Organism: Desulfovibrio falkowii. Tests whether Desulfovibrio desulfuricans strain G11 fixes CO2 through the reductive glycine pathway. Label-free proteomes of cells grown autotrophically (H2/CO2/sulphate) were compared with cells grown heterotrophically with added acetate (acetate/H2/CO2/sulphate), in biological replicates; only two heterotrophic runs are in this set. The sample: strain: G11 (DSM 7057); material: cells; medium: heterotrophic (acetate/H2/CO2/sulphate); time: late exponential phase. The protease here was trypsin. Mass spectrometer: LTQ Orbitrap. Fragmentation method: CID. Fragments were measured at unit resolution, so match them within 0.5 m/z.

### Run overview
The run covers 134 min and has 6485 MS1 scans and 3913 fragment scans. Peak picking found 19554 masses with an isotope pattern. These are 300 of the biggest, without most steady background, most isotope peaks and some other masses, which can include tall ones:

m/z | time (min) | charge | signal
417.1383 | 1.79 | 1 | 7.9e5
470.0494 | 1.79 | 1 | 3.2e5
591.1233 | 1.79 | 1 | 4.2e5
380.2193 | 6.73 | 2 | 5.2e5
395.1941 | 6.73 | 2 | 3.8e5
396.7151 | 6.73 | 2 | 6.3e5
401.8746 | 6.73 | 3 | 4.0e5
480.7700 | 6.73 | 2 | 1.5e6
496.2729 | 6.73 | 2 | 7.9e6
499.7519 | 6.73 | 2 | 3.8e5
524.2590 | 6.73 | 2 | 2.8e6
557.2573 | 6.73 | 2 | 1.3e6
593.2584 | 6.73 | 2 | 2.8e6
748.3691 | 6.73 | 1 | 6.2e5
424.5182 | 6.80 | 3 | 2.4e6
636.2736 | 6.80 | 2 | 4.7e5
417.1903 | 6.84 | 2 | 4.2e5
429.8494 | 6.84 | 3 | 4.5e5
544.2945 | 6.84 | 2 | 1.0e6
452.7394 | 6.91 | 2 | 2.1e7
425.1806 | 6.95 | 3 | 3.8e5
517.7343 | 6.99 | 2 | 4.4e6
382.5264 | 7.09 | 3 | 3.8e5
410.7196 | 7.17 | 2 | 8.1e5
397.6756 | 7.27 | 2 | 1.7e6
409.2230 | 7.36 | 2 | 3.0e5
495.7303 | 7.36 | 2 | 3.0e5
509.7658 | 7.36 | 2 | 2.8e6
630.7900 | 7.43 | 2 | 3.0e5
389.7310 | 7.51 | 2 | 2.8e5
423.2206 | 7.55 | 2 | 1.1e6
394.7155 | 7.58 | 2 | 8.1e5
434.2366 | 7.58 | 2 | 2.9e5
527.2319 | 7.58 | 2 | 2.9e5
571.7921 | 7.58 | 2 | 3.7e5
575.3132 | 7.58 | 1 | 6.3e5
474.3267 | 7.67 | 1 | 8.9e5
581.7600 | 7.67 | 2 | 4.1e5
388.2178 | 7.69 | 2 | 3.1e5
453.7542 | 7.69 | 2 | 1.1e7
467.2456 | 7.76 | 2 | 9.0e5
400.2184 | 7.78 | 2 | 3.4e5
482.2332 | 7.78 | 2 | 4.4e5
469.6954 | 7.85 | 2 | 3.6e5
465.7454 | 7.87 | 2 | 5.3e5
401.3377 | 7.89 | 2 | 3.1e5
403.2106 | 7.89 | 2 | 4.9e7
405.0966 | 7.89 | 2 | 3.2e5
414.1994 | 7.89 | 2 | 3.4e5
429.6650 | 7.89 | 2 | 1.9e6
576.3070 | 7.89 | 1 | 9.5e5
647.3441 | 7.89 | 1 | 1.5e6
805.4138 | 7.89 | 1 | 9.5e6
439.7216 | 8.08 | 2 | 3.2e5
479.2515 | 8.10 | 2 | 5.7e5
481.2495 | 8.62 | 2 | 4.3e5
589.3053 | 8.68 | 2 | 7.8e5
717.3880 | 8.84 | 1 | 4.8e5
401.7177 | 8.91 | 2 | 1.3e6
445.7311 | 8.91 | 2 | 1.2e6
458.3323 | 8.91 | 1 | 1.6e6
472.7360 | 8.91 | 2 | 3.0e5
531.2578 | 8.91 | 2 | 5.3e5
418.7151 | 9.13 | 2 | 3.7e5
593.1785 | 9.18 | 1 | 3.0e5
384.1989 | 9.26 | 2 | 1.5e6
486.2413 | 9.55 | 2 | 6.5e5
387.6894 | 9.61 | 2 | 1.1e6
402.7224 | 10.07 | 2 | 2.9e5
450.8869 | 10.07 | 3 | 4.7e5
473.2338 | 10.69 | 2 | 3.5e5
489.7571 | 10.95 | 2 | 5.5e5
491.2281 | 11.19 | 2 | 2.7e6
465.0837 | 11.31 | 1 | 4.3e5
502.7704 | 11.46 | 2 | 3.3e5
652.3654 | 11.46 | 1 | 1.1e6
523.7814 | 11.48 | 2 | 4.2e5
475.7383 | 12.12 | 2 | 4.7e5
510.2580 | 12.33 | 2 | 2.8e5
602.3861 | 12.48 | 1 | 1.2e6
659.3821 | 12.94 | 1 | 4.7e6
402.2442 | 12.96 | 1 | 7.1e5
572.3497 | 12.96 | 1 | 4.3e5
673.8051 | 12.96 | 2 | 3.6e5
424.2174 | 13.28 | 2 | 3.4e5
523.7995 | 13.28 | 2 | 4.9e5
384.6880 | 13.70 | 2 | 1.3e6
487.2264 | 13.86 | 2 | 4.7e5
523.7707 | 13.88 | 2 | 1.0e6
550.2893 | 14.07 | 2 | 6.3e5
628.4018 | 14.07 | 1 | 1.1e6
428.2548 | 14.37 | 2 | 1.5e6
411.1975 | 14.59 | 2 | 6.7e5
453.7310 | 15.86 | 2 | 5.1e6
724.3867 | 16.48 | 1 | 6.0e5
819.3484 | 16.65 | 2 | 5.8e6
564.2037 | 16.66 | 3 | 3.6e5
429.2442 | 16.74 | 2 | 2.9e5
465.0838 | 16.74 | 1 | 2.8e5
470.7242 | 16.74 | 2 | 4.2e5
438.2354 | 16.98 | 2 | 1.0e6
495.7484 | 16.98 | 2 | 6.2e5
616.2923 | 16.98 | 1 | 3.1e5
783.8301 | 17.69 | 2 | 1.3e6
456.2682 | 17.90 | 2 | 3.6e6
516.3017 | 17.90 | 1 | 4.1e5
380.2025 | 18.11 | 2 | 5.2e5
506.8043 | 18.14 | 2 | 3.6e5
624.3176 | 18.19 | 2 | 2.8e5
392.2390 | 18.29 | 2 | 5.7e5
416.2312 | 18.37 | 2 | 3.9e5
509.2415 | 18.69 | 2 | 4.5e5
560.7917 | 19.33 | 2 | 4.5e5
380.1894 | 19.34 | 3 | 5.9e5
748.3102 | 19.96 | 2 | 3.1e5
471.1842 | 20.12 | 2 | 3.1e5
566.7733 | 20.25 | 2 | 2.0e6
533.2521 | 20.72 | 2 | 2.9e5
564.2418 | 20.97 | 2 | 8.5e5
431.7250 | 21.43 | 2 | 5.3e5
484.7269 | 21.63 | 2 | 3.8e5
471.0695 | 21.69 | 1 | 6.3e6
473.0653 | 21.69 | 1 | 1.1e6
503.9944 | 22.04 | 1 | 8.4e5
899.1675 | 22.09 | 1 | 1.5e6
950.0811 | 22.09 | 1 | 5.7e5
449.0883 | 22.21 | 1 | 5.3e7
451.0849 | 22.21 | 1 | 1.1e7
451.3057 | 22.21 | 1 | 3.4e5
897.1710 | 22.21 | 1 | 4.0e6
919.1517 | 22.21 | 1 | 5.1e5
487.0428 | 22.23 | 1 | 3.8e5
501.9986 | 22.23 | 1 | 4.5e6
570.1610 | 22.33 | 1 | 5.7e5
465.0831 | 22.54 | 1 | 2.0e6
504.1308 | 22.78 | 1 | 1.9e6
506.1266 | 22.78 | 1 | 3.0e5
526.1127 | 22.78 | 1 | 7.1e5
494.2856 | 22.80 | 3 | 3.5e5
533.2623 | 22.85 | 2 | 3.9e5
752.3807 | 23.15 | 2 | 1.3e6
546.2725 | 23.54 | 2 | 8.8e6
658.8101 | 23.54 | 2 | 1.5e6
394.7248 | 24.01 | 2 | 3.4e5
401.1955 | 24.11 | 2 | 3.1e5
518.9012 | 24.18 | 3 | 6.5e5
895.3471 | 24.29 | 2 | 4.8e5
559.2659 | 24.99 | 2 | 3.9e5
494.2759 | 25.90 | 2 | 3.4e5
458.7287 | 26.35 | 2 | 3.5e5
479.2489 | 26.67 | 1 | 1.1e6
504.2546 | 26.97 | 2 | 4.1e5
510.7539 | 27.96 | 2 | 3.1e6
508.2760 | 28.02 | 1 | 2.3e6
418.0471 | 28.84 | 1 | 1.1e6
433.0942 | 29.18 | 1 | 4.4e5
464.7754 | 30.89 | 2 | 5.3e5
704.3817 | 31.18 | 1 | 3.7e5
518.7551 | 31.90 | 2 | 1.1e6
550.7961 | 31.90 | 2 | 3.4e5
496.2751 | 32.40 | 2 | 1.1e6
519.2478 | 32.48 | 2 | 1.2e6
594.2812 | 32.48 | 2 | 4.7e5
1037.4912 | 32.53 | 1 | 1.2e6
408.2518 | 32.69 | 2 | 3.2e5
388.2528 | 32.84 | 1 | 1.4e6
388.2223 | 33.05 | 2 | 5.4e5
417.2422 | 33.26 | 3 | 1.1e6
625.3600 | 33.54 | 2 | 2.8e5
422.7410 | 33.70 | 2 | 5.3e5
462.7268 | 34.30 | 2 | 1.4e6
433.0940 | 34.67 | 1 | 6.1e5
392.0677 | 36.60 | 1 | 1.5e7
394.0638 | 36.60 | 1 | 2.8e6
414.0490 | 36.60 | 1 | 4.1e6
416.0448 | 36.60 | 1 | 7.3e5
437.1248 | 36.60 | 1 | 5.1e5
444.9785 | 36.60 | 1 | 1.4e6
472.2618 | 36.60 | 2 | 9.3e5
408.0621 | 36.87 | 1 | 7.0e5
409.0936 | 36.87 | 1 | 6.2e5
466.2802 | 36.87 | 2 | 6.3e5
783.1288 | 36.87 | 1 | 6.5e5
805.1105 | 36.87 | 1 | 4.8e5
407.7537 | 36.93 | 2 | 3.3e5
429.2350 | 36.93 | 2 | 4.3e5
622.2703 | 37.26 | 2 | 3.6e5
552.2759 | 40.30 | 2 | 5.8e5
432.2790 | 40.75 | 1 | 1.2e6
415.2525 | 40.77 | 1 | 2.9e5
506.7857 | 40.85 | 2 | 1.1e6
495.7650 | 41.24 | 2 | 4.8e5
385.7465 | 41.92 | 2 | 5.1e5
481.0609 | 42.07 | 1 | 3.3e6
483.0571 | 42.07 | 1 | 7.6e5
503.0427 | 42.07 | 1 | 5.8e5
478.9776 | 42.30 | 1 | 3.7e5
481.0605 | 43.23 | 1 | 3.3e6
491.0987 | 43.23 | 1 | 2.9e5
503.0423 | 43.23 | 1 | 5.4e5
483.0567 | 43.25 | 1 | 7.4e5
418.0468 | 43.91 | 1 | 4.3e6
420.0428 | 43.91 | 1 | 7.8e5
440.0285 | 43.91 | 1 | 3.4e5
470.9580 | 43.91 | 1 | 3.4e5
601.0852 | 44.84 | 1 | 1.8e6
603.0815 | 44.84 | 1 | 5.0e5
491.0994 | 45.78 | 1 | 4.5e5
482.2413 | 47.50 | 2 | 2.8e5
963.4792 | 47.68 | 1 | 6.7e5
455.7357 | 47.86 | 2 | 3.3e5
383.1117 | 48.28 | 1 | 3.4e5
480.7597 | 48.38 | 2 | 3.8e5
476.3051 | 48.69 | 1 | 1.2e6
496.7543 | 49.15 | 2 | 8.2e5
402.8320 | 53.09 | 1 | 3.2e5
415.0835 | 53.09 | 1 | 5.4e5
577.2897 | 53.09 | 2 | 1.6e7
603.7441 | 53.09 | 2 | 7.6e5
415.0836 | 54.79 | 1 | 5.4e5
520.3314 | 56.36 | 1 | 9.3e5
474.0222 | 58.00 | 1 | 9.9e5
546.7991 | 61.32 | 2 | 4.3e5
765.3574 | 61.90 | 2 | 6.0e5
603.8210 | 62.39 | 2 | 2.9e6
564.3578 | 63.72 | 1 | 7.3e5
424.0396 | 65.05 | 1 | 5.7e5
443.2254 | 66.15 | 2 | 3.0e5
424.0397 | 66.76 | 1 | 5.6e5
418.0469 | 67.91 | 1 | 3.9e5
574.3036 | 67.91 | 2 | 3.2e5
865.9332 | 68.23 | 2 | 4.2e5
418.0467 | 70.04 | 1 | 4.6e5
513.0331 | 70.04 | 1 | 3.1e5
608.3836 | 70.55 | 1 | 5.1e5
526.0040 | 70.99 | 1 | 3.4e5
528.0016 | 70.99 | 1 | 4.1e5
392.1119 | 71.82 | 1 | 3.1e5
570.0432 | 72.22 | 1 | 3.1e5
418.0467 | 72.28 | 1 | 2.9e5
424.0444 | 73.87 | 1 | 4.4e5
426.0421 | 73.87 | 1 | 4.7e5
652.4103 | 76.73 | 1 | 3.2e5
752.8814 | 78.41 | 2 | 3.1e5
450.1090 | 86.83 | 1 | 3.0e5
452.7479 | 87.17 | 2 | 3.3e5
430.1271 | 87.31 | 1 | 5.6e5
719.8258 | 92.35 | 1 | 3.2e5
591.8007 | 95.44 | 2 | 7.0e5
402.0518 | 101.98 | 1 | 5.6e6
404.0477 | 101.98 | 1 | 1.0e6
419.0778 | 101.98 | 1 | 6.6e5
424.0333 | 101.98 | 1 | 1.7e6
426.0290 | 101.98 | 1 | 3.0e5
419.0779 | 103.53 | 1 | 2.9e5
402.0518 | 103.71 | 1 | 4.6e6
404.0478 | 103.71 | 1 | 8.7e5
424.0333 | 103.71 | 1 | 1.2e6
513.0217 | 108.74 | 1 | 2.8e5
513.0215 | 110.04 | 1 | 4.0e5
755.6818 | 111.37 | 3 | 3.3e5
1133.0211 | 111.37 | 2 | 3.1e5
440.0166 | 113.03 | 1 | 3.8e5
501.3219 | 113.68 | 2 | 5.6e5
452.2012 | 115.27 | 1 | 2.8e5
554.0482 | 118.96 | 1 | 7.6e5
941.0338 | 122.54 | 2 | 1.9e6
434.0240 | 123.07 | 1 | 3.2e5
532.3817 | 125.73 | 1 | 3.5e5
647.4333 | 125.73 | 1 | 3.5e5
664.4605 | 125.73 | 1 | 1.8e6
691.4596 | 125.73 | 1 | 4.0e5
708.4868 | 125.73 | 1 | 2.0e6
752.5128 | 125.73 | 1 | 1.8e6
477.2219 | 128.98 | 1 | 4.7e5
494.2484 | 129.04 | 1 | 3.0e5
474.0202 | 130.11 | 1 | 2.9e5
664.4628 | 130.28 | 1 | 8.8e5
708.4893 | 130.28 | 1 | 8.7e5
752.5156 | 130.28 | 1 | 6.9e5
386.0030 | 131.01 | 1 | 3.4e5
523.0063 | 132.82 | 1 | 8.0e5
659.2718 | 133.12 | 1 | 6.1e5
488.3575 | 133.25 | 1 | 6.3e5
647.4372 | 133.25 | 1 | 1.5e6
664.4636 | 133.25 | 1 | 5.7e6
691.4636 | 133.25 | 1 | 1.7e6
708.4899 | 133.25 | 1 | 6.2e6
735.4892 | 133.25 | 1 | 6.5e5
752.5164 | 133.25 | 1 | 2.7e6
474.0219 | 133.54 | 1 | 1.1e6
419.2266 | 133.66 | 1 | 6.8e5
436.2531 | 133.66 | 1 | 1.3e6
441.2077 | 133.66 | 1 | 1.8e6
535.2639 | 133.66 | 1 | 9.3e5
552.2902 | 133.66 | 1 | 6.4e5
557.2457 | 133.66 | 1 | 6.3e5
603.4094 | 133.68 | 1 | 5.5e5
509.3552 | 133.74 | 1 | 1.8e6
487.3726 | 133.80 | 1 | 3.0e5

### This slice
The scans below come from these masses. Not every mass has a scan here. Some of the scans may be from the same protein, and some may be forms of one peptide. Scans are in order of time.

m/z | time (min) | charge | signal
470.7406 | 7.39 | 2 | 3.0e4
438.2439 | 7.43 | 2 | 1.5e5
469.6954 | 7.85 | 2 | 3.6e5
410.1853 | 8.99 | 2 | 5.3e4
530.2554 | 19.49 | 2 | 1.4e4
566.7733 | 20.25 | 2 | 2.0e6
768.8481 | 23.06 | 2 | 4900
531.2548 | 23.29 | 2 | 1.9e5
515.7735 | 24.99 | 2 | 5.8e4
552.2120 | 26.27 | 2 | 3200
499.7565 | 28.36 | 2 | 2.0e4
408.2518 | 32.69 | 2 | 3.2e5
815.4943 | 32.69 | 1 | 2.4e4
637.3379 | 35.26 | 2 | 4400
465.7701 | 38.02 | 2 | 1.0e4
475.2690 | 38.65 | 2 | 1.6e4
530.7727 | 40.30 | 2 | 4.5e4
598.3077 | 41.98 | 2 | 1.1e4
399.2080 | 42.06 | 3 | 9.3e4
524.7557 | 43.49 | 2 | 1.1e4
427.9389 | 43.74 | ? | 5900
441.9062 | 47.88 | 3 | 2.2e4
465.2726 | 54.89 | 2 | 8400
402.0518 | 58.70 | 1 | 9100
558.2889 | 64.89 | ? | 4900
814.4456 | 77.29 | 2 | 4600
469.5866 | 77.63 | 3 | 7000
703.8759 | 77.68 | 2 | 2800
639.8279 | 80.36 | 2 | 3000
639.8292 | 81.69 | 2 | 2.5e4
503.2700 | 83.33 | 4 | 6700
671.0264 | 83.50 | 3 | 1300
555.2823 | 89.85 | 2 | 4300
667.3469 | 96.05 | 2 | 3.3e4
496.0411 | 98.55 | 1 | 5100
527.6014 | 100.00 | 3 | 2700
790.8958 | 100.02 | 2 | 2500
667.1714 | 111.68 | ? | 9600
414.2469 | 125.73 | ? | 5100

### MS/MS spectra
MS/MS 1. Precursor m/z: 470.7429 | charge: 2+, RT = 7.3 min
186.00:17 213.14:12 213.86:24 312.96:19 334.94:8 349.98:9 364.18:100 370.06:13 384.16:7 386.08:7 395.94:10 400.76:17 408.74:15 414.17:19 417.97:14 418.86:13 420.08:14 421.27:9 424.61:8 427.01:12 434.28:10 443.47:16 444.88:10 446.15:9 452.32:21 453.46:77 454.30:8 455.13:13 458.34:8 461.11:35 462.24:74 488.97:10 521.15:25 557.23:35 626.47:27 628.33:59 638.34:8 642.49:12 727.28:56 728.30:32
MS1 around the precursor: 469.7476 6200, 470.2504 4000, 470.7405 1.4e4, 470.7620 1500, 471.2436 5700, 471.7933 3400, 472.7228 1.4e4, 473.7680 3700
Peptide call: NVVAHC(pam)AR
Reliability: confident, 99%
Lower-ranked matches: n/a
Source protein: 2-amino-3,7-dideoxy-D-threo-hept-6-ulosonate synthase (Defa_23900, A0ABQ0EAZ3)
Labelled peaks: 186.00 a2; 213.86 b2; 312.96 b3; 364.18 y6^2; 384.16 b4; 420.08 y3; 521.15 b5; 557.23 y4; 628.33 y5; 727.28 y6; 728.30 y6 isotope

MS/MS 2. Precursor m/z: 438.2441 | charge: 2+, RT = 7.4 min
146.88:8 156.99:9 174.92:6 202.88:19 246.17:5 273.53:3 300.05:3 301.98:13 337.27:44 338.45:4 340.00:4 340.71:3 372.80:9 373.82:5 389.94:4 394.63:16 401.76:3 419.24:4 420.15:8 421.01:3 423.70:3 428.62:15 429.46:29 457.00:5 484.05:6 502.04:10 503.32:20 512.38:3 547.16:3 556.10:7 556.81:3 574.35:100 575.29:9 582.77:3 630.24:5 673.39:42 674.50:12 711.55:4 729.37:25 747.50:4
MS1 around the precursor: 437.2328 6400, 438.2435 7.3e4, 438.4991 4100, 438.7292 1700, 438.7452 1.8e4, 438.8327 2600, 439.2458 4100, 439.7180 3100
Peptide call: SDVAEKVK
Reliability: confident, 99%
Lower-ranked matches: n/a
Source protein: Acyl carrier protein (acpP, A0ABQ0E669)
Labelled peaks: 146.88 y1; 174.92 a2; 202.88 b2; 246.17 y2; 301.98 b3; 337.27 y6^2; 394.63 y7^2; 429.46 precursor-H2O^2; 484.05 b5-H2O; 502.04 b5; 503.32 y4; 556.10 y5-H2O; 574.35 y5; 575.29 y5 isotope; 630.24 b6; 673.39 y6; 674.50 y6 isotope; 729.37 b7

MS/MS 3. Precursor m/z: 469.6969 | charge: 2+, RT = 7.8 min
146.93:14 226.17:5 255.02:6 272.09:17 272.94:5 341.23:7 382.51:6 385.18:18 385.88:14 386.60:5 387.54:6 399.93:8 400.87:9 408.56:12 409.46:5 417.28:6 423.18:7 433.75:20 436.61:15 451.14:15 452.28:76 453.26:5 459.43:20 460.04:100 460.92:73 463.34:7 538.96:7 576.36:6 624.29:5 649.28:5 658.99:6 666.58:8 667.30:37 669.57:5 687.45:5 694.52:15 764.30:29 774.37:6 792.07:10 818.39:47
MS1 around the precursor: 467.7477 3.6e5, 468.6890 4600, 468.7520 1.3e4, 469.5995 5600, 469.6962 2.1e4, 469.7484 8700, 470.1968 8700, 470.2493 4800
Peptide call: C(pam)PSQC(pam)MK
Reliability: probable, 95%
Lower-ranked matches: n/a
Source protein: Dissimilatory-type sulfite reductase subunit alpha (dsrA_2, A0ABQ0ECI9)
Labelled peaks: 146.93 y1 or a1; 272.09 b2; 341.23 b3-H2O; 452.28 y3; 453.26 y3 isotope; 649.28 y5-H2O; 667.30 y5; 764.30 y6; 774.37 b6-H2O; 792.07 b6

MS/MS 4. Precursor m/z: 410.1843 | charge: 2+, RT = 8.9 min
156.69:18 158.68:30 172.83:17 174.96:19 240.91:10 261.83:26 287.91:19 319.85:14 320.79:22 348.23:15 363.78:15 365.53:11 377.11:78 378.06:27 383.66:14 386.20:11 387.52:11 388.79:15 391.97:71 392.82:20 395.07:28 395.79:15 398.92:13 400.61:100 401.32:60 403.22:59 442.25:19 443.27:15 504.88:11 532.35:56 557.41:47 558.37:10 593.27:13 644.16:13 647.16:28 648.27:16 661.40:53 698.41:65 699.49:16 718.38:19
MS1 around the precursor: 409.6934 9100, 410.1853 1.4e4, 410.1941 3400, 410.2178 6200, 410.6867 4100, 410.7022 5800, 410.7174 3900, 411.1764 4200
Peptide call: TGEEPMR
Reliability: probable, 90%
Lower-ranked matches: n/a
Source protein: Small ribosomal subunit protein uS7 (rpsG, A0ABQ0E4P6)
Labelled peaks: 174.96 y1; 386.20 y3-NH3; 401.32 precursor-H2O^2; 403.22 y3; 532.35 y4; 661.40 y5; 718.38 y6

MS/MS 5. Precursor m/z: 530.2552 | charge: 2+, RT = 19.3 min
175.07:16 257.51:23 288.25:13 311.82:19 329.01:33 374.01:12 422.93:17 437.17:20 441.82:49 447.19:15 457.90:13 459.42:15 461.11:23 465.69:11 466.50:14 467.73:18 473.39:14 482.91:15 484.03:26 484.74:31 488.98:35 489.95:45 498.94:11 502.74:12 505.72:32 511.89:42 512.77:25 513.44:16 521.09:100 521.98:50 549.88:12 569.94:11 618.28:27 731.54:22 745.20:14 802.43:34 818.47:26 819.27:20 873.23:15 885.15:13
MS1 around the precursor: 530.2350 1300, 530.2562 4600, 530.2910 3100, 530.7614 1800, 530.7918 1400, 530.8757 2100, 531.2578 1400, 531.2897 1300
Peptide call: DAAALQDEAR
Reliability: confident, 99%
Lower-ranked matches: n/a
Source protein: Protein phosphatase CheZ (Defa_23380, A0ABQ0EAP3)
Labelled peaks: 175.07 y1; 329.01 b4; 437.17 y8^2; 489.95 y4; 521.09 precursor-H2O^2; 618.28 y5; 731.54 y6; 802.43 y7; 873.23 y8

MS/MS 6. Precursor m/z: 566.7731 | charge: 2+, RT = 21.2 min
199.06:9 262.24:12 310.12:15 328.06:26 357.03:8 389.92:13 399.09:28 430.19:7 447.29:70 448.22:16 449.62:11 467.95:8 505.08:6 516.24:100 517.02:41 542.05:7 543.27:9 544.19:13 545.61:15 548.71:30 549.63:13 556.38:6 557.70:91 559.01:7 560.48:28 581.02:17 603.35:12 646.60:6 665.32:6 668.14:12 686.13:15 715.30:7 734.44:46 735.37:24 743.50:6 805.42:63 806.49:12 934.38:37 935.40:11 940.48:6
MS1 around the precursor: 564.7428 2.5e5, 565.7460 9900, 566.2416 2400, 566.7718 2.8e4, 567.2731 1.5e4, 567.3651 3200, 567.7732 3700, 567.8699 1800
Peptide call: TPEAC(pam)LGQSR
Reliability: confident, 99%
Lower-ranked matches: n/a
Source protein: Dissimilatory-type sulfite reductase subunit alpha (dsrA_2, A0ABQ0ECI9)
Labelled peaks: 199.06 b2; 262.24 y2; 310.12 b3-H2O; 328.06 b3; 399.09 b4; 430.19 y4-NH3; 447.29 y4; 448.22 y4 isotope; 467.95 y8^2; 516.24 y9^2; 543.27 y5-NH3; 557.70 precursor-H2O^2; 560.48 y5; 686.13 b6; 715.30 a7; 734.44 y6; 735.37 y6 isotope; 743.50 b7; 805.42 y7; 806.49 y7 isotope; 934.38 y8; 935.40 y8 isotope; 940.48 b9-H2O

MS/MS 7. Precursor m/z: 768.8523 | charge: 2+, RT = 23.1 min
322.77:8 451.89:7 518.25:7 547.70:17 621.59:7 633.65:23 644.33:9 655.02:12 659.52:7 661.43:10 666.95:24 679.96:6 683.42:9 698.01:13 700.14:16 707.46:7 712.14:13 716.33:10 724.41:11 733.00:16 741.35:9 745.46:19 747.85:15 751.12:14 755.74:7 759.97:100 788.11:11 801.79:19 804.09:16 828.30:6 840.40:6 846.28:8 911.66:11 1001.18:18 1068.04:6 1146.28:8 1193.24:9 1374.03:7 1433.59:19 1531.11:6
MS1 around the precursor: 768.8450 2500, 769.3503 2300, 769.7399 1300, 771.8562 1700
Peptide call: EVVDRC(pam)PSQC(pam)MK
Reliability: probable, 90%
Lower-ranked matches: n/a
Source protein: Dissimilatory-type sulfite reductase subunit alpha (dsrA_2, A0ABQ0ECI9)
Labelled peaks: 547.70 y8^2; 655.02 y10^2; 745.46 a6; 759.97 precursor-H2O^2

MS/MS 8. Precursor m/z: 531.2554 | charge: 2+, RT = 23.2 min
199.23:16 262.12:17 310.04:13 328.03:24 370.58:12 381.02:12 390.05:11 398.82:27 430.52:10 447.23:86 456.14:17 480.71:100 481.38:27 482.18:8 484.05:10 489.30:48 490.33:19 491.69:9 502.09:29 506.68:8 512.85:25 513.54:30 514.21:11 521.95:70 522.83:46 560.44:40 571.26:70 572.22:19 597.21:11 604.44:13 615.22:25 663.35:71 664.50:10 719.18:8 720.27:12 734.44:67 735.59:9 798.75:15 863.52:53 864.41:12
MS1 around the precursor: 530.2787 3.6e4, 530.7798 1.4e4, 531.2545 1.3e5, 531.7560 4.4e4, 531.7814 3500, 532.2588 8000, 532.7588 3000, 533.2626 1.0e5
Relative to scan 6, the neutral mass is about 71.04 Da lighter. The peaks in common include that scan's b2, b3, y2, y4 and y5. Moved by the same mass, divided by the ion's charge: that scan's b6 to 615.22, y6 to 663.35, y7 to 734.44, y8 to 863.52, y9^2 to 480.71.
Peptide call: TPEACLGQSR
Reliability: confident, 99%
Lower-ranked matches: n/a
Source protein: Dissimilatory-type sulfite reductase subunit alpha (dsrA_2, A0ABQ0ECI9)
Labelled peaks: 199.23 b2; 262.12 y2; 310.04 b3-H2O; 328.03 b3; 390.05 y3; 447.23 y4; 480.71 y9^2; 484.05 b5-H2O; 502.09 b5; 521.95 precursor-H2O^2; 560.44 y5; 597.21 b6-H2O; 615.22 b6; 663.35 y6; 664.50 y6 isotope; 734.44 y7; 735.59 y7 isotope; 863.52 y8; 864.41 y8 isotope

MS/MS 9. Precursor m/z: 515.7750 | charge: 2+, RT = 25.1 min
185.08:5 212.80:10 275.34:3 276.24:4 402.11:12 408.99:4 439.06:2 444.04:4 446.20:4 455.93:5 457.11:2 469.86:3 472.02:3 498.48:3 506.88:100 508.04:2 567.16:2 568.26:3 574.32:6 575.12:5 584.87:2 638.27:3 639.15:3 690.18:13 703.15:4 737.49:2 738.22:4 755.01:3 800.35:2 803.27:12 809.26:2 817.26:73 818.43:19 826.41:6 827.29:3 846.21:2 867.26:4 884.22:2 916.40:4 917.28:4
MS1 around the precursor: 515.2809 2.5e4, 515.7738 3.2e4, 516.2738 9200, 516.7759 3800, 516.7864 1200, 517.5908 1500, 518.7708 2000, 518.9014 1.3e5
Peptide call: QVIDEAVEK
Reliability: confident, 99%
Lower-ranked matches: n/a
Source protein: ATP synthase subunit alpha (atpA, A0ABQ0ECV4)
Labelled peaks: 402.11 y7^2; 439.06 b4-NH3; 446.20 y4; 455.93 b4; 506.88 precursor-H2O^2; 567.16 b5-H2O; 568.26 b5-NH3; 638.27 b6-H2O; 639.15 b6-NH3; 690.18 y6; 738.22 b7-NH3; 803.27 y7; 867.26 b8-NH3

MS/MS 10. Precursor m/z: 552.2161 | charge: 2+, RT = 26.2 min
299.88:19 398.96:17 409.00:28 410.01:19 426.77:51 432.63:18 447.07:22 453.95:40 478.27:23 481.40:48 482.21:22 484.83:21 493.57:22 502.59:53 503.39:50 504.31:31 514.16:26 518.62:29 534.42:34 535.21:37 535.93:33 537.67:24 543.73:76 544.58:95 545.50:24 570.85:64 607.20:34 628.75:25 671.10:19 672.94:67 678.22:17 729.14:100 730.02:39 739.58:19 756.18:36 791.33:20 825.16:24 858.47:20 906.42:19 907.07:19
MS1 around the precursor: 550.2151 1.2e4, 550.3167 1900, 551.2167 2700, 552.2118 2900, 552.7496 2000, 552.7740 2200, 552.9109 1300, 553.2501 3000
Peptide call: no confident match

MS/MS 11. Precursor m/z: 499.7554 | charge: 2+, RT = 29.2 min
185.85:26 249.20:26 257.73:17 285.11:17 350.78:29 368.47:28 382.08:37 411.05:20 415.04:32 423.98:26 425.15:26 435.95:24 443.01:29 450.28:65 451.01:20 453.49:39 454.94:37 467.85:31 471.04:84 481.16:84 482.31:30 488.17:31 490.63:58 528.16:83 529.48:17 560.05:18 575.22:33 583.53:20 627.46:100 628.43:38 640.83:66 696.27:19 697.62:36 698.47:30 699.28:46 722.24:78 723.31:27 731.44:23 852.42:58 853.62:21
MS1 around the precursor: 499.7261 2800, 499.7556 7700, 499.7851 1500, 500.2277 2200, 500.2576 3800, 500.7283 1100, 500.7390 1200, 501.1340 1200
Peptide call: GGADAVLMHK
Reliability: confident, 99%
Lower-ranked matches: n/a
Source protein: 2-amino-3,7-dideoxy-D-threo-hept-6-ulosonate synthase (Defa_23900, A0ABQ0EAZ3)
Labelled peaks: 185.85 b3; 415.04 y3; 471.04 b6; 490.63 precursor-H2O^2; 528.16 y4; 627.46 y5; 628.43 y5 isotope; 852.42 b9; 853.62 b9 isotope

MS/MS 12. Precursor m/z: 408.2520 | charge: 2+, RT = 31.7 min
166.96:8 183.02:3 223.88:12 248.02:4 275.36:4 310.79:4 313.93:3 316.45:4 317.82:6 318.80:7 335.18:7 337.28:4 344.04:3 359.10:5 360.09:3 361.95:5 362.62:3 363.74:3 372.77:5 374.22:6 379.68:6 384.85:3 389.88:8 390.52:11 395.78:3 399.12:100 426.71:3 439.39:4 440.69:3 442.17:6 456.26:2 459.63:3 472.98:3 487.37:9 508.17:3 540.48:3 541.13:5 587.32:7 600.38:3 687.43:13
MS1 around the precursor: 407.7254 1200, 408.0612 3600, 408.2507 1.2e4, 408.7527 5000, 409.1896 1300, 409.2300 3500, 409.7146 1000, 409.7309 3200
Peptide call: GASILVGAK
Reliability: confident, 99%
Lower-ranked matches: n/a
Source protein: Dissimilatory-type sulfite reductase subunit alpha (dsrA_2, A0ABQ0ECI9)
Labelled peaks: 374.22 y4; 399.12 precursor-H2O^2; 442.17 b5; 487.37 y5; 600.38 y6; 687.43 y7

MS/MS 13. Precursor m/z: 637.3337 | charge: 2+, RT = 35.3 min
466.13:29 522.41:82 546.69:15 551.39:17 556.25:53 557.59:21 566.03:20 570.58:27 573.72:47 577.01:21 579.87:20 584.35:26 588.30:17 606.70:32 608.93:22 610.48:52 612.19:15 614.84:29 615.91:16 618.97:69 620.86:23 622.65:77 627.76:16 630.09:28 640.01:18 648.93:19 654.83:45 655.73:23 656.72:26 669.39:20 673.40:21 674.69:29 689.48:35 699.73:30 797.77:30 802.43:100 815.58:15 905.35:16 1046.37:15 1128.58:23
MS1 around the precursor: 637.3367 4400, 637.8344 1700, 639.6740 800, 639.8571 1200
Peptide call: DDIKIDQEAVK
Reliability: confident, 98%
Lower-ranked matches: n/a
Source protein: Dissimilatory-type sulfite reductase subunit alpha (dsrA_2, A0ABQ0ECI9)
Labelled peaks: 522.41 y9^2; 579.87 y10^2; 689.48 y6; 802.43 y7

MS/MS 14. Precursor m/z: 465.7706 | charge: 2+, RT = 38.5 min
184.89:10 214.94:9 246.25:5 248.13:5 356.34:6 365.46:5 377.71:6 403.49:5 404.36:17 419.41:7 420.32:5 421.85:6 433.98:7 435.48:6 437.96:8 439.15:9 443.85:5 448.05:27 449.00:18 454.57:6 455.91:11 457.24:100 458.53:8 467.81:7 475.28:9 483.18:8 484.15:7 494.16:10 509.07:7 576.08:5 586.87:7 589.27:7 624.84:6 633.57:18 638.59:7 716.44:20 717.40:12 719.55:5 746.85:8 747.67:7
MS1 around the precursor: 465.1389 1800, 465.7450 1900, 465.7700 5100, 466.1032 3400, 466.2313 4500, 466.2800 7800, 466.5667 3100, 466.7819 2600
Peptide call: TLGALAATGR
Reliability: probable, 90%
Lower-ranked matches: n/a
Source protein: Acetylornithine aminotransferase (argD, A0ABQ0E4S8)
Labelled peaks: 214.94 b2 or y2-NH3; 404.36 y4; 475.28 y5; 716.44 y8; 717.40 y8 isotope

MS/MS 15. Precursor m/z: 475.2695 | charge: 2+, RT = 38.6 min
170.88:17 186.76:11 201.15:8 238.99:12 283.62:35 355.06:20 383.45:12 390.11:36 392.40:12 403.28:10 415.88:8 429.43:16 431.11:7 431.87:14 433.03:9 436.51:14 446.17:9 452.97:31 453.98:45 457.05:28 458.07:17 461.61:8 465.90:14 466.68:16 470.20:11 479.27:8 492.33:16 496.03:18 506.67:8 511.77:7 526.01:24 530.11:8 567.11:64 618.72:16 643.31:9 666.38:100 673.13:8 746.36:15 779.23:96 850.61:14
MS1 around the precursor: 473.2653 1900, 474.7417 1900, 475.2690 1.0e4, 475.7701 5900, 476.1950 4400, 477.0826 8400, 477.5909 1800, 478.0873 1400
Peptide call: VAIVAGEYK
Reliability: confident, 99%
Lower-ranked matches: n/a
Source protein: Pirin family protein (Defa_14880, A0ABQ0E8Y3)
Labelled peaks: 170.88 b2; 390.11 y7^2; 453.98 b5; 479.27 y4-NH3; 496.03 y4; 567.11 y5; 666.38 y6; 779.23 y7

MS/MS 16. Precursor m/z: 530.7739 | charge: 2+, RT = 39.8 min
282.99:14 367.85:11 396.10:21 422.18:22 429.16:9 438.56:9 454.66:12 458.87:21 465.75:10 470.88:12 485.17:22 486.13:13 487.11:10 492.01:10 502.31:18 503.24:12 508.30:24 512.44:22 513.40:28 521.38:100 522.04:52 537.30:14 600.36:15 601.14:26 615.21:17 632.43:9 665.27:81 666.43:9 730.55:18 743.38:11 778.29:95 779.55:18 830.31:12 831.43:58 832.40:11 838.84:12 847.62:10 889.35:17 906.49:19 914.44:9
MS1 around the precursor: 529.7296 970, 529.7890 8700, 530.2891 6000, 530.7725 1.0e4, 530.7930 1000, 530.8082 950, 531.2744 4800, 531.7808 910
Peptide call: GPQIQDGFAK
Reliability: confident, 99%
Lower-ranked matches: n/a
Source protein: 2-amino-3,7-dideoxy-D-threo-hept-6-ulosonate synthase (Defa_23900, A0ABQ0EAZ3)
Labelled peaks: 282.99 b3; 396.10 b4; 422.18 y4; 502.31 y9^2; 521.38 precursor-H2O^2; 537.30 y5; 665.27 y6; 666.43 y6 isotope; 778.29 y7; 889.35 y8-NH3; 906.49 y8; 914.44 b9

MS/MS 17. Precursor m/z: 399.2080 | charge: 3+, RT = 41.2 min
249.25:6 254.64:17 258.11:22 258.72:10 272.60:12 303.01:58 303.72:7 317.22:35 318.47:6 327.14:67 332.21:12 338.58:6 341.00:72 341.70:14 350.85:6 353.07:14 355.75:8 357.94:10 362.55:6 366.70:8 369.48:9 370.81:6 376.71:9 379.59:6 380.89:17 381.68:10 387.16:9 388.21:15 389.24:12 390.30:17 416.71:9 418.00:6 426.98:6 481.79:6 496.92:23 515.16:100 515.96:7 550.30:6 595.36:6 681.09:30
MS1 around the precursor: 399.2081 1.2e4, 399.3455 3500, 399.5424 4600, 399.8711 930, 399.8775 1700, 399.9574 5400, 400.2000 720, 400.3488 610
Peptide call: SVHEPMPTGLK
Reliability: probable, 85%
Lower-ranked matches: n/a
Source protein: ATP synthase subunit alpha (atpA, A0ABQ0ECV4)
Labelled peaks: 258.11 y5^2; 317.22 y3; 332.21 b6-H2O^2; 341.00 b6^2; 418.00 y4; 515.16 y5; 515.96 y5 isotope; 550.30 b5; 681.09 b6

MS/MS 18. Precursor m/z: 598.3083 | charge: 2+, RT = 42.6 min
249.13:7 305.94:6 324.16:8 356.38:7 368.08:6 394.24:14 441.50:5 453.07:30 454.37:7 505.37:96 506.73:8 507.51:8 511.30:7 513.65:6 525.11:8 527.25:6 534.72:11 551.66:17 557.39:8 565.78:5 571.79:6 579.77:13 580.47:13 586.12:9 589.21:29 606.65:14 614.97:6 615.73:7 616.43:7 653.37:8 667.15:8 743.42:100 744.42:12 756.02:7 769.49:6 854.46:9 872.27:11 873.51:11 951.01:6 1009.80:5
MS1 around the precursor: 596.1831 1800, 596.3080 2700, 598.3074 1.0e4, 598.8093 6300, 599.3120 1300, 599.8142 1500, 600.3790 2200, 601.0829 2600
Peptide call: SVHEPMPTGLK
Reliability: probable, 90%
Lower-ranked matches: n/a
Source protein: ATP synthase subunit alpha (atpA, A0ABQ0ECV4)
Labelled peaks: 305.94 b3-H2O; 324.16 b3; 453.07 b4; 505.37 y9^2; 589.21 precursor-H2O^2; 743.42 y7; 744.42 y7 isotope; 854.46 y8-H2O; 872.27 y8

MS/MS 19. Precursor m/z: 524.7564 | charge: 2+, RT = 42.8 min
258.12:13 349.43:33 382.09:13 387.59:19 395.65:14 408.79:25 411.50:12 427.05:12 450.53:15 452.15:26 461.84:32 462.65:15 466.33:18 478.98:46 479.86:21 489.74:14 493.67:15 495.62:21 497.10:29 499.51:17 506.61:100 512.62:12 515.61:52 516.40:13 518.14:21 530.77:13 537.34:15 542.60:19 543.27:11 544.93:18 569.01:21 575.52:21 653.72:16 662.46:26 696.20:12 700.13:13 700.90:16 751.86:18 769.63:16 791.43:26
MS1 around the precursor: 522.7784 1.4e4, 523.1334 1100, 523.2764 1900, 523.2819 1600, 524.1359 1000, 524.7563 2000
Peptide call: AGEESLLC(pam)R
Reliability: confident, 98%
Lower-ranked matches: n/a
Source protein: Acetylornithine aminotransferase (argD, A0ABQ0E4S8)
Labelled peaks: 258.12 b3; 349.43 y2; 515.61 precursor-H2O^2; 575.52 y4; 662.46 y5; 791.43 y6

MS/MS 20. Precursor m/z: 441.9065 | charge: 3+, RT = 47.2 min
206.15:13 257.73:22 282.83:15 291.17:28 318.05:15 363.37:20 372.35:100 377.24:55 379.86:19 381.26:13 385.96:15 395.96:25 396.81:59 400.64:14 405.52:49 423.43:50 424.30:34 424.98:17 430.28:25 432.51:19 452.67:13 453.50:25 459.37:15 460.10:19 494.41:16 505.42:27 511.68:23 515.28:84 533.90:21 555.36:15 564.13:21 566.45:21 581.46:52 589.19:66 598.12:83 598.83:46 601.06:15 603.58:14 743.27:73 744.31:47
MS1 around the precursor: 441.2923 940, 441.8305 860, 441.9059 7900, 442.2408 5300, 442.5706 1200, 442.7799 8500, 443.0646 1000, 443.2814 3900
Against scan 18, this peptide measures about 128.10 Da heavier. Recurring here: that scan's y7 and y9^2. Moved by the same mass: scan 18's b4 to 581.46 (b5 here).
Peptide call: KSVHEPMPTGLK
Reliability: confident, 99%
Lower-ranked matches: n/a
Source protein: ATP synthase subunit alpha (atpA, A0ABQ0ECV4)
Labelled peaks: 291.17 b5^2; 372.35 y7^2; 405.52 b7^2; 505.42 y9^2; 515.28 y5; 581.46 b5; 589.19 b11^2; 598.12 y11^2; 743.27 y7

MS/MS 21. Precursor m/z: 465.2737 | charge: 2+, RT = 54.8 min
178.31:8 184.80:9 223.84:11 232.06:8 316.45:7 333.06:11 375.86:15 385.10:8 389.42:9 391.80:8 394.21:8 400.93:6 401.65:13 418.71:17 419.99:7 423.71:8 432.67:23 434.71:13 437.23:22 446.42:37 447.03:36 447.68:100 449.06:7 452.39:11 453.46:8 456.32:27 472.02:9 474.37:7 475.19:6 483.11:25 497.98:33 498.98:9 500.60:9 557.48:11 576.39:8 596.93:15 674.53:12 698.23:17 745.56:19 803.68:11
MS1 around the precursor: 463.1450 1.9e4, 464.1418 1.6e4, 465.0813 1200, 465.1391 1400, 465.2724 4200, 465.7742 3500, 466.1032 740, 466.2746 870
Peptide call: AIAELVTGR
Reliability: confident, 98%
Lower-ranked matches: n/a
Source protein: Pirin family protein (Defa_14880, A0ABQ0E8Y3)
Labelled peaks: 184.80 b2; 232.06 y2; 333.06 y3; 385.10 b4; 456.32 precursor-H2O^2; 497.98 b5; 498.98 b5 isotope; 698.23 b7

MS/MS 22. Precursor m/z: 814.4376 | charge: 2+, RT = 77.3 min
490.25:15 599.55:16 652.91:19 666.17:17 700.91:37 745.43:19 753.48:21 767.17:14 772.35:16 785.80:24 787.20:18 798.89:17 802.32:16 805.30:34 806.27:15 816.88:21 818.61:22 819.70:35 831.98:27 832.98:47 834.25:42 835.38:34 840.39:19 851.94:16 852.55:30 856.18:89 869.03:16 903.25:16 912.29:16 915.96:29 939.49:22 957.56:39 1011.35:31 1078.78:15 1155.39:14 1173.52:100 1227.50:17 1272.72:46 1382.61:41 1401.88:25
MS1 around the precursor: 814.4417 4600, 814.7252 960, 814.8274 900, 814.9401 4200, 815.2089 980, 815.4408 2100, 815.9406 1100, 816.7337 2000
Peptide call: LLEVTDTPAAAYHVK
Reliability: confident, 99%
Lower-ranked matches: n/a
Source protein: Dissimilatory-type sulfite reductase subunit alpha (dsrA_2, A0ABQ0ECI9)
Labelled peaks: 772.35 b7; 805.30 precursor-H2O^2; 856.18 y8; 939.49 y9-H2O; 957.56 y9; 1011.35 b10; 1173.52 y11; 1227.50 b12-H2O; 1272.72 y12; 1382.61 b13; 1401.88 y13

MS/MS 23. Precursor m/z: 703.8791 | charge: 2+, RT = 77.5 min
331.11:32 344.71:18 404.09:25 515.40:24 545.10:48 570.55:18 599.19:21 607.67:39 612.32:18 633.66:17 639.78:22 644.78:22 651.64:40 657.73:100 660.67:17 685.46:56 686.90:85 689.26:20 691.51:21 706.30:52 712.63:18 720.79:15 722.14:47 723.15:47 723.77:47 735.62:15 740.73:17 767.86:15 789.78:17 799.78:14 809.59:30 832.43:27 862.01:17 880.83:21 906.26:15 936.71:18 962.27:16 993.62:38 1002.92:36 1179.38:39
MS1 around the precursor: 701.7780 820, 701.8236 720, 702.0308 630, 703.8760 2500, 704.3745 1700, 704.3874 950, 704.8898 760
Peptide call: VQDAIAYIEEKK
Reliability: probable, 90%
Lower-ranked matches: n/a
Source protein: Acyl carrier protein (acpP, A0ABQ0E669)
Labelled peaks: 404.09 y3; 515.40 y4-H2O; 809.59 y6; 993.62 y8; 1179.38 y10

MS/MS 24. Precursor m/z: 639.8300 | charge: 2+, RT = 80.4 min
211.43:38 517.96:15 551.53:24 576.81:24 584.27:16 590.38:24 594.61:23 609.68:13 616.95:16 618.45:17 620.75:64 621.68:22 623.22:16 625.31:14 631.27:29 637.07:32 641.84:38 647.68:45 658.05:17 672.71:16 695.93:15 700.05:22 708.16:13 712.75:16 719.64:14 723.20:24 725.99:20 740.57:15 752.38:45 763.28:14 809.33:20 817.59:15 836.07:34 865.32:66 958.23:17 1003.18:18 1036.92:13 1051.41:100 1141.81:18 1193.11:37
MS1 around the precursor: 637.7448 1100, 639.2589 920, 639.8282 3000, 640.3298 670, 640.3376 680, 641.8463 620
Peptide call: VQDAIAYIEEK
Reliability: confident, 98%
Lower-ranked matches: n/a
Source protein: Acyl carrier protein (acpP, A0ABQ0E669)
Labelled peaks: 590.38 y10^2; 752.38 y6; 865.32 y7; 1003.18 b9; 1051.41 y9

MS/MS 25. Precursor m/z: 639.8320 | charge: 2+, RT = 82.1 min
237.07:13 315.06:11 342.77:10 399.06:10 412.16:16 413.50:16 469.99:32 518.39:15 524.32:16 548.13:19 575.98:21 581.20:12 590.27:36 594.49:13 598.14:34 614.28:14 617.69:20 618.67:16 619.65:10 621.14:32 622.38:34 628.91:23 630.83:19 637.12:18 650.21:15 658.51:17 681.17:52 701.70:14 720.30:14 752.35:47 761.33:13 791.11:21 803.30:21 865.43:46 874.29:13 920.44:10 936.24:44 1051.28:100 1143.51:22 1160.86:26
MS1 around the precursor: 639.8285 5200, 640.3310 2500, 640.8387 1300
Same precursor as scan 24, but 2 min later. Recurring here: scan 24's y6, y7, y9 and y10^2.
Peptide call: VQDAIAYIEEK
Reliability: confident, 99%
Lower-ranked matches: n/a
Source protein: Acyl carrier protein (acpP, A0ABQ0E669)
Labelled peaks: 315.06 a3; 342.77 b3; 581.20 b6-NH3 or y10-H2O^2; 590.27 y10^2; 598.14 b6; 630.83 precursor-H2O^2; 681.17 y5; 752.35 y6; 761.33 b7; 865.43 y7; 874.29 b8; 936.24 y8; 1051.28 y9

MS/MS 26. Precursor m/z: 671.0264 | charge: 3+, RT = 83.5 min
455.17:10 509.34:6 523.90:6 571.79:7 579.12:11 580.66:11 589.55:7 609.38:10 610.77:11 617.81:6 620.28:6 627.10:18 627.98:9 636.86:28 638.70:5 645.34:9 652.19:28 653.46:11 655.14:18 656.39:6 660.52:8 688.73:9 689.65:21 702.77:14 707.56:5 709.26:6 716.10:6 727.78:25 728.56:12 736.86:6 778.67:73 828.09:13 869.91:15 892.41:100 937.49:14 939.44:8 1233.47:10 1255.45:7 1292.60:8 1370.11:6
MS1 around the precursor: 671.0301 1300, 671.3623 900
Peptide call: LLEVTDTPAAAYHVKEPR at M+1
Reliability: probable, 90%
Lower-ranked matches: n/a
Source protein: Dissimilatory-type sulfite reductase subunit alpha (dsrA_2, A0ABQ0ECI9)
Labelled peaks: 455.17 b4; 571.79 y10^2; 610.77 y11-H2O^2; 620.28 y11^2; 727.78 y13^2; 778.67 y14^2; 828.09 y15^2; 869.91 b16^2; 892.41 y16^2

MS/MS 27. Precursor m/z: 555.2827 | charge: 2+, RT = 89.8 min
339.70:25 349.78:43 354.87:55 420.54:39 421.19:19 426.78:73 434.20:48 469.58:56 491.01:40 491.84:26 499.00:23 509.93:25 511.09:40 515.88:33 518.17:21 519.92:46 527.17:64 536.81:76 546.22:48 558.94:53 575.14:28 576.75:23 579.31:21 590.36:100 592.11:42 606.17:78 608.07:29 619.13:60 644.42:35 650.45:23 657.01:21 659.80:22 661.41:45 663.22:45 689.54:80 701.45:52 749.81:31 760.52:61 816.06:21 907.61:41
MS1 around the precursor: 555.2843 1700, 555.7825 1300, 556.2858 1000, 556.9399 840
Peptide call: SDFAVVGTWK
Reliability: confident, 99%
Lower-ranked matches: n/a
Source protein: Dissimilatory-type sulfite reductase subunit alpha (dsrA_2, A0ABQ0ECI9)
Labelled peaks: 421.19 b4; 434.20 y3; 491.01 y4; 546.22 precursor-H2O^2; 590.36 y5; 619.13 b6; 689.54 y6; 760.52 y7; 907.61 y8

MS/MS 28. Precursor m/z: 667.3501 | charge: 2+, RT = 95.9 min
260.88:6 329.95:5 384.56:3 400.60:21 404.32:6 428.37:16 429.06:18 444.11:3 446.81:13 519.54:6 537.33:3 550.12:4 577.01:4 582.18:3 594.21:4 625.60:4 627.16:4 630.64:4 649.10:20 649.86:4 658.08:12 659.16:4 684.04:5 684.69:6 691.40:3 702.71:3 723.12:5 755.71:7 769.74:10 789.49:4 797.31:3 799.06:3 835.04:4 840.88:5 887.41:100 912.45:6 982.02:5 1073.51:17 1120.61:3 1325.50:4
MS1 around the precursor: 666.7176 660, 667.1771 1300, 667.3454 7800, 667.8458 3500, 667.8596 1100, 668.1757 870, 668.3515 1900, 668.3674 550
Peptide call: IFSVPVGDGVMGR
Reliability: probable, 90%
Lower-ranked matches: n/a
Source protein: ATP synthase subunit alpha (atpA, A0ABQ0ECV4)
Labelled peaks: 429.06 b4-H2O; 537.33 y11^2; 658.08 precursor-H2O^2; 691.40 y7; 797.31 b8-H2O; 887.41 y9; 1073.51 y11

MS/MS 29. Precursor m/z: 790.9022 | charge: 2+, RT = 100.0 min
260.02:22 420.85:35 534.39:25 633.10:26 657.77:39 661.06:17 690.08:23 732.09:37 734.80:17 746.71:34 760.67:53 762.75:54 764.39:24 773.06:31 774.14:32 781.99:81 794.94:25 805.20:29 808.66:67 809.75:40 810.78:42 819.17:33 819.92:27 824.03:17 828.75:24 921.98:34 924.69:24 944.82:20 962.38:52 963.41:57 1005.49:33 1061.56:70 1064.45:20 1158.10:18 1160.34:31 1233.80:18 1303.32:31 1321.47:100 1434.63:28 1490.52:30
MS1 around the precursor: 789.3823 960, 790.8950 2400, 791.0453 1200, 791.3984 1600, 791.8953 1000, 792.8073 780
Compared with scan 27, the neutral mass is about 471.24 Da heavier. Recurring here: that scan's b4. Shifted by that mass: that scan's y4 to 962.38 (y8 here), y5 to 1061.56 (y9 here), y6 to 1160.34 (y10 here).
Peptide call: SDFAVVGTWKDDIK
Reliability: confident, 99%
Lower-ranked matches: n/a
Source protein: Dissimilatory-type sulfite reductase subunit alpha (dsrA_2, A0ABQ0ECI9)
Labelled peaks: 260.02 y2; 420.85 b4; 690.08 y12^2; 781.99 precursor-H2O^2; 962.38 y8; 963.41 b9; 1061.56 y9; 1160.34 y10; 1321.47 b12; 1434.63 b13

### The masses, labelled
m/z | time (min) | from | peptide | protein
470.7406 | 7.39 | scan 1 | NVVAHC(pam)AR | 2-amino-3,7-dideoxy-D-threo-hept-6-ulosonate synthase (A0ABQ0EAZ3)
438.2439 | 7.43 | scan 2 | SDVAEKVK | acpP
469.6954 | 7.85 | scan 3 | C(pam)PSQC(pam)MK | Dissimilatory-type sulfite reductase subunit alpha (A0ABQ0ECI9)
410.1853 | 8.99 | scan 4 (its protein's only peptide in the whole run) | TGEEPMR | rpsG (rests on one peptide)
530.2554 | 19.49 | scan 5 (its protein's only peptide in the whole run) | DAAALQDEAR | Protein phosphatase CheZ (A0ABQ0EAP3) (rests on one peptide)
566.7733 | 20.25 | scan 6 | TPEAC(pam)LGQSR | Dissimilatory-type sulfite reductase subunit alpha (A0ABQ0ECI9)
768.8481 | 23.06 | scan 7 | EVVDRC(pam)PSQC(pam)MK | Dissimilatory-type sulfite reductase subunit alpha (A0ABQ0ECI9)
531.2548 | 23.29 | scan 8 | TPEACLGQSR | Dissimilatory-type sulfite reductase subunit alpha (A0ABQ0ECI9)
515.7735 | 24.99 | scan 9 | QVIDEAVEK | atpA
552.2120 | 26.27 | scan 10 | unknown | -
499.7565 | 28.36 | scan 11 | GGADAVLMHK | 2-amino-3,7-dideoxy-D-threo-hept-6-ulosonate synthase (A0ABQ0EAZ3)
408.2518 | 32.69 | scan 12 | GASILVGAK | Dissimilatory-type sulfite reductase subunit alpha (A0ABQ0ECI9)
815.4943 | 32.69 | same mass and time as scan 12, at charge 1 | GASILVGAK | Dissimilatory-type sulfite reductase subunit alpha (A0ABQ0ECI9)
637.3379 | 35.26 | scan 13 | DDIKIDQEAVK | Dissimilatory-type sulfite reductase subunit alpha (A0ABQ0ECI9)
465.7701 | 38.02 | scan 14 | TLGALAATGR | argD
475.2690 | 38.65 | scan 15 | VAIVAGEYK | Pirin family protein (A0ABQ0E8Y3)
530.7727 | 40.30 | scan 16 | GPQIQDGFAK | 2-amino-3,7-dideoxy-D-threo-hept-6-ulosonate synthase (A0ABQ0EAZ3)
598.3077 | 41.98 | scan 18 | SVHEPMPTGLK | atpA
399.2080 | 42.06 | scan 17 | SVHEPMPTGLK | atpA
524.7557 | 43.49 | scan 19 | AGEESLLC(pam)R | argD
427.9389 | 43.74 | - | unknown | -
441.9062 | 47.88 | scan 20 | KSVHEPMPTGLK | atpA
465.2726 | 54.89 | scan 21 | AIAELVTGR | Pirin family protein (A0ABQ0E8Y3)
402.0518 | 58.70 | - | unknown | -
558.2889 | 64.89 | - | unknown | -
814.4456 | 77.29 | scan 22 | LLEVTDTPAAAYHVK | Dissimilatory-type sulfite reductase subunit alpha (A0ABQ0ECI9)
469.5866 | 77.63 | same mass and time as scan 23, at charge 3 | VQDAIAYIEEKK | acpP
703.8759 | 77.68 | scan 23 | VQDAIAYIEEKK | acpP
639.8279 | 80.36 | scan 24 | VQDAIAYIEEK | acpP
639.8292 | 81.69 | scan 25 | VQDAIAYIEEK | acpP
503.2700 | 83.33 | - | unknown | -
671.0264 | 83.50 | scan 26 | LLEVTDTPAAAYHVKEPR at M+1 | Dissimilatory-type sulfite reductase subunit alpha (A0ABQ0ECI9)
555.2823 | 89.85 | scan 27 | SDFAVVGTWK | Dissimilatory-type sulfite reductase subunit alpha (A0ABQ0ECI9)
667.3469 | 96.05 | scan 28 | IFSVPVGDGVMGR | atpA
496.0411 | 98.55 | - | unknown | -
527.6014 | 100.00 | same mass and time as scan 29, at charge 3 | SDFAVVGTWKDDIK | Dissimilatory-type sulfite reductase subunit alpha (A0ABQ0ECI9)
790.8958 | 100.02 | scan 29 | SDFAVVGTWKDDIK | Dissimilatory-type sulfite reductase subunit alpha (A0ABQ0ECI9)
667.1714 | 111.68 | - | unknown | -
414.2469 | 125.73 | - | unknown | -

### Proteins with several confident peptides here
- Scans 1, 11 and 16: 3 peptides of 2-amino-3,7-dideoxy-D-threo-hept-6-ulosonate synthase (Defa_23900, A0ABQ0EAZ3). These scans cover residues 50-59 and 149-166 of its 265 residues.
- Scans 2, 23, 24 and 25: 3 peptides of Acyl carrier protein (acpP, A0ABQ0E669). These scans cover residues 2-9 and 66-77 of its 77 residues.
- Scans 3, 6, 7, 8, 12, 13, 22, 26, 27 and 29: 9 peptides of Dissimilatory-type sulfite reductase subunit alpha (dsrA_2, A0ABQ0ECI9). These scans cover residues 173-182, 232-252, 279-290, 324-332 and 391-408 of its 437 residues.
- Scans 9, 17, 18, 20 and 28: 4 peptides of ATP synthase subunit alpha (atpA, A0ABQ0ECV4). These scans cover residues 94-106, 140-151 and 479-487 of its 502 residues.
- Scans 14 and 19: 2 peptides of Acetylornithine aminotransferase (argD, A0ABQ0E4S8). These scans cover residues 10-18 and 144-153 of its 401 residues.
- Scans 15 and 21: 2 peptides of Pirin family protein (Defa_14880, A0ABQ0E8Y3). These scans cover residues 5-13 and 151-159 of its 286 residues.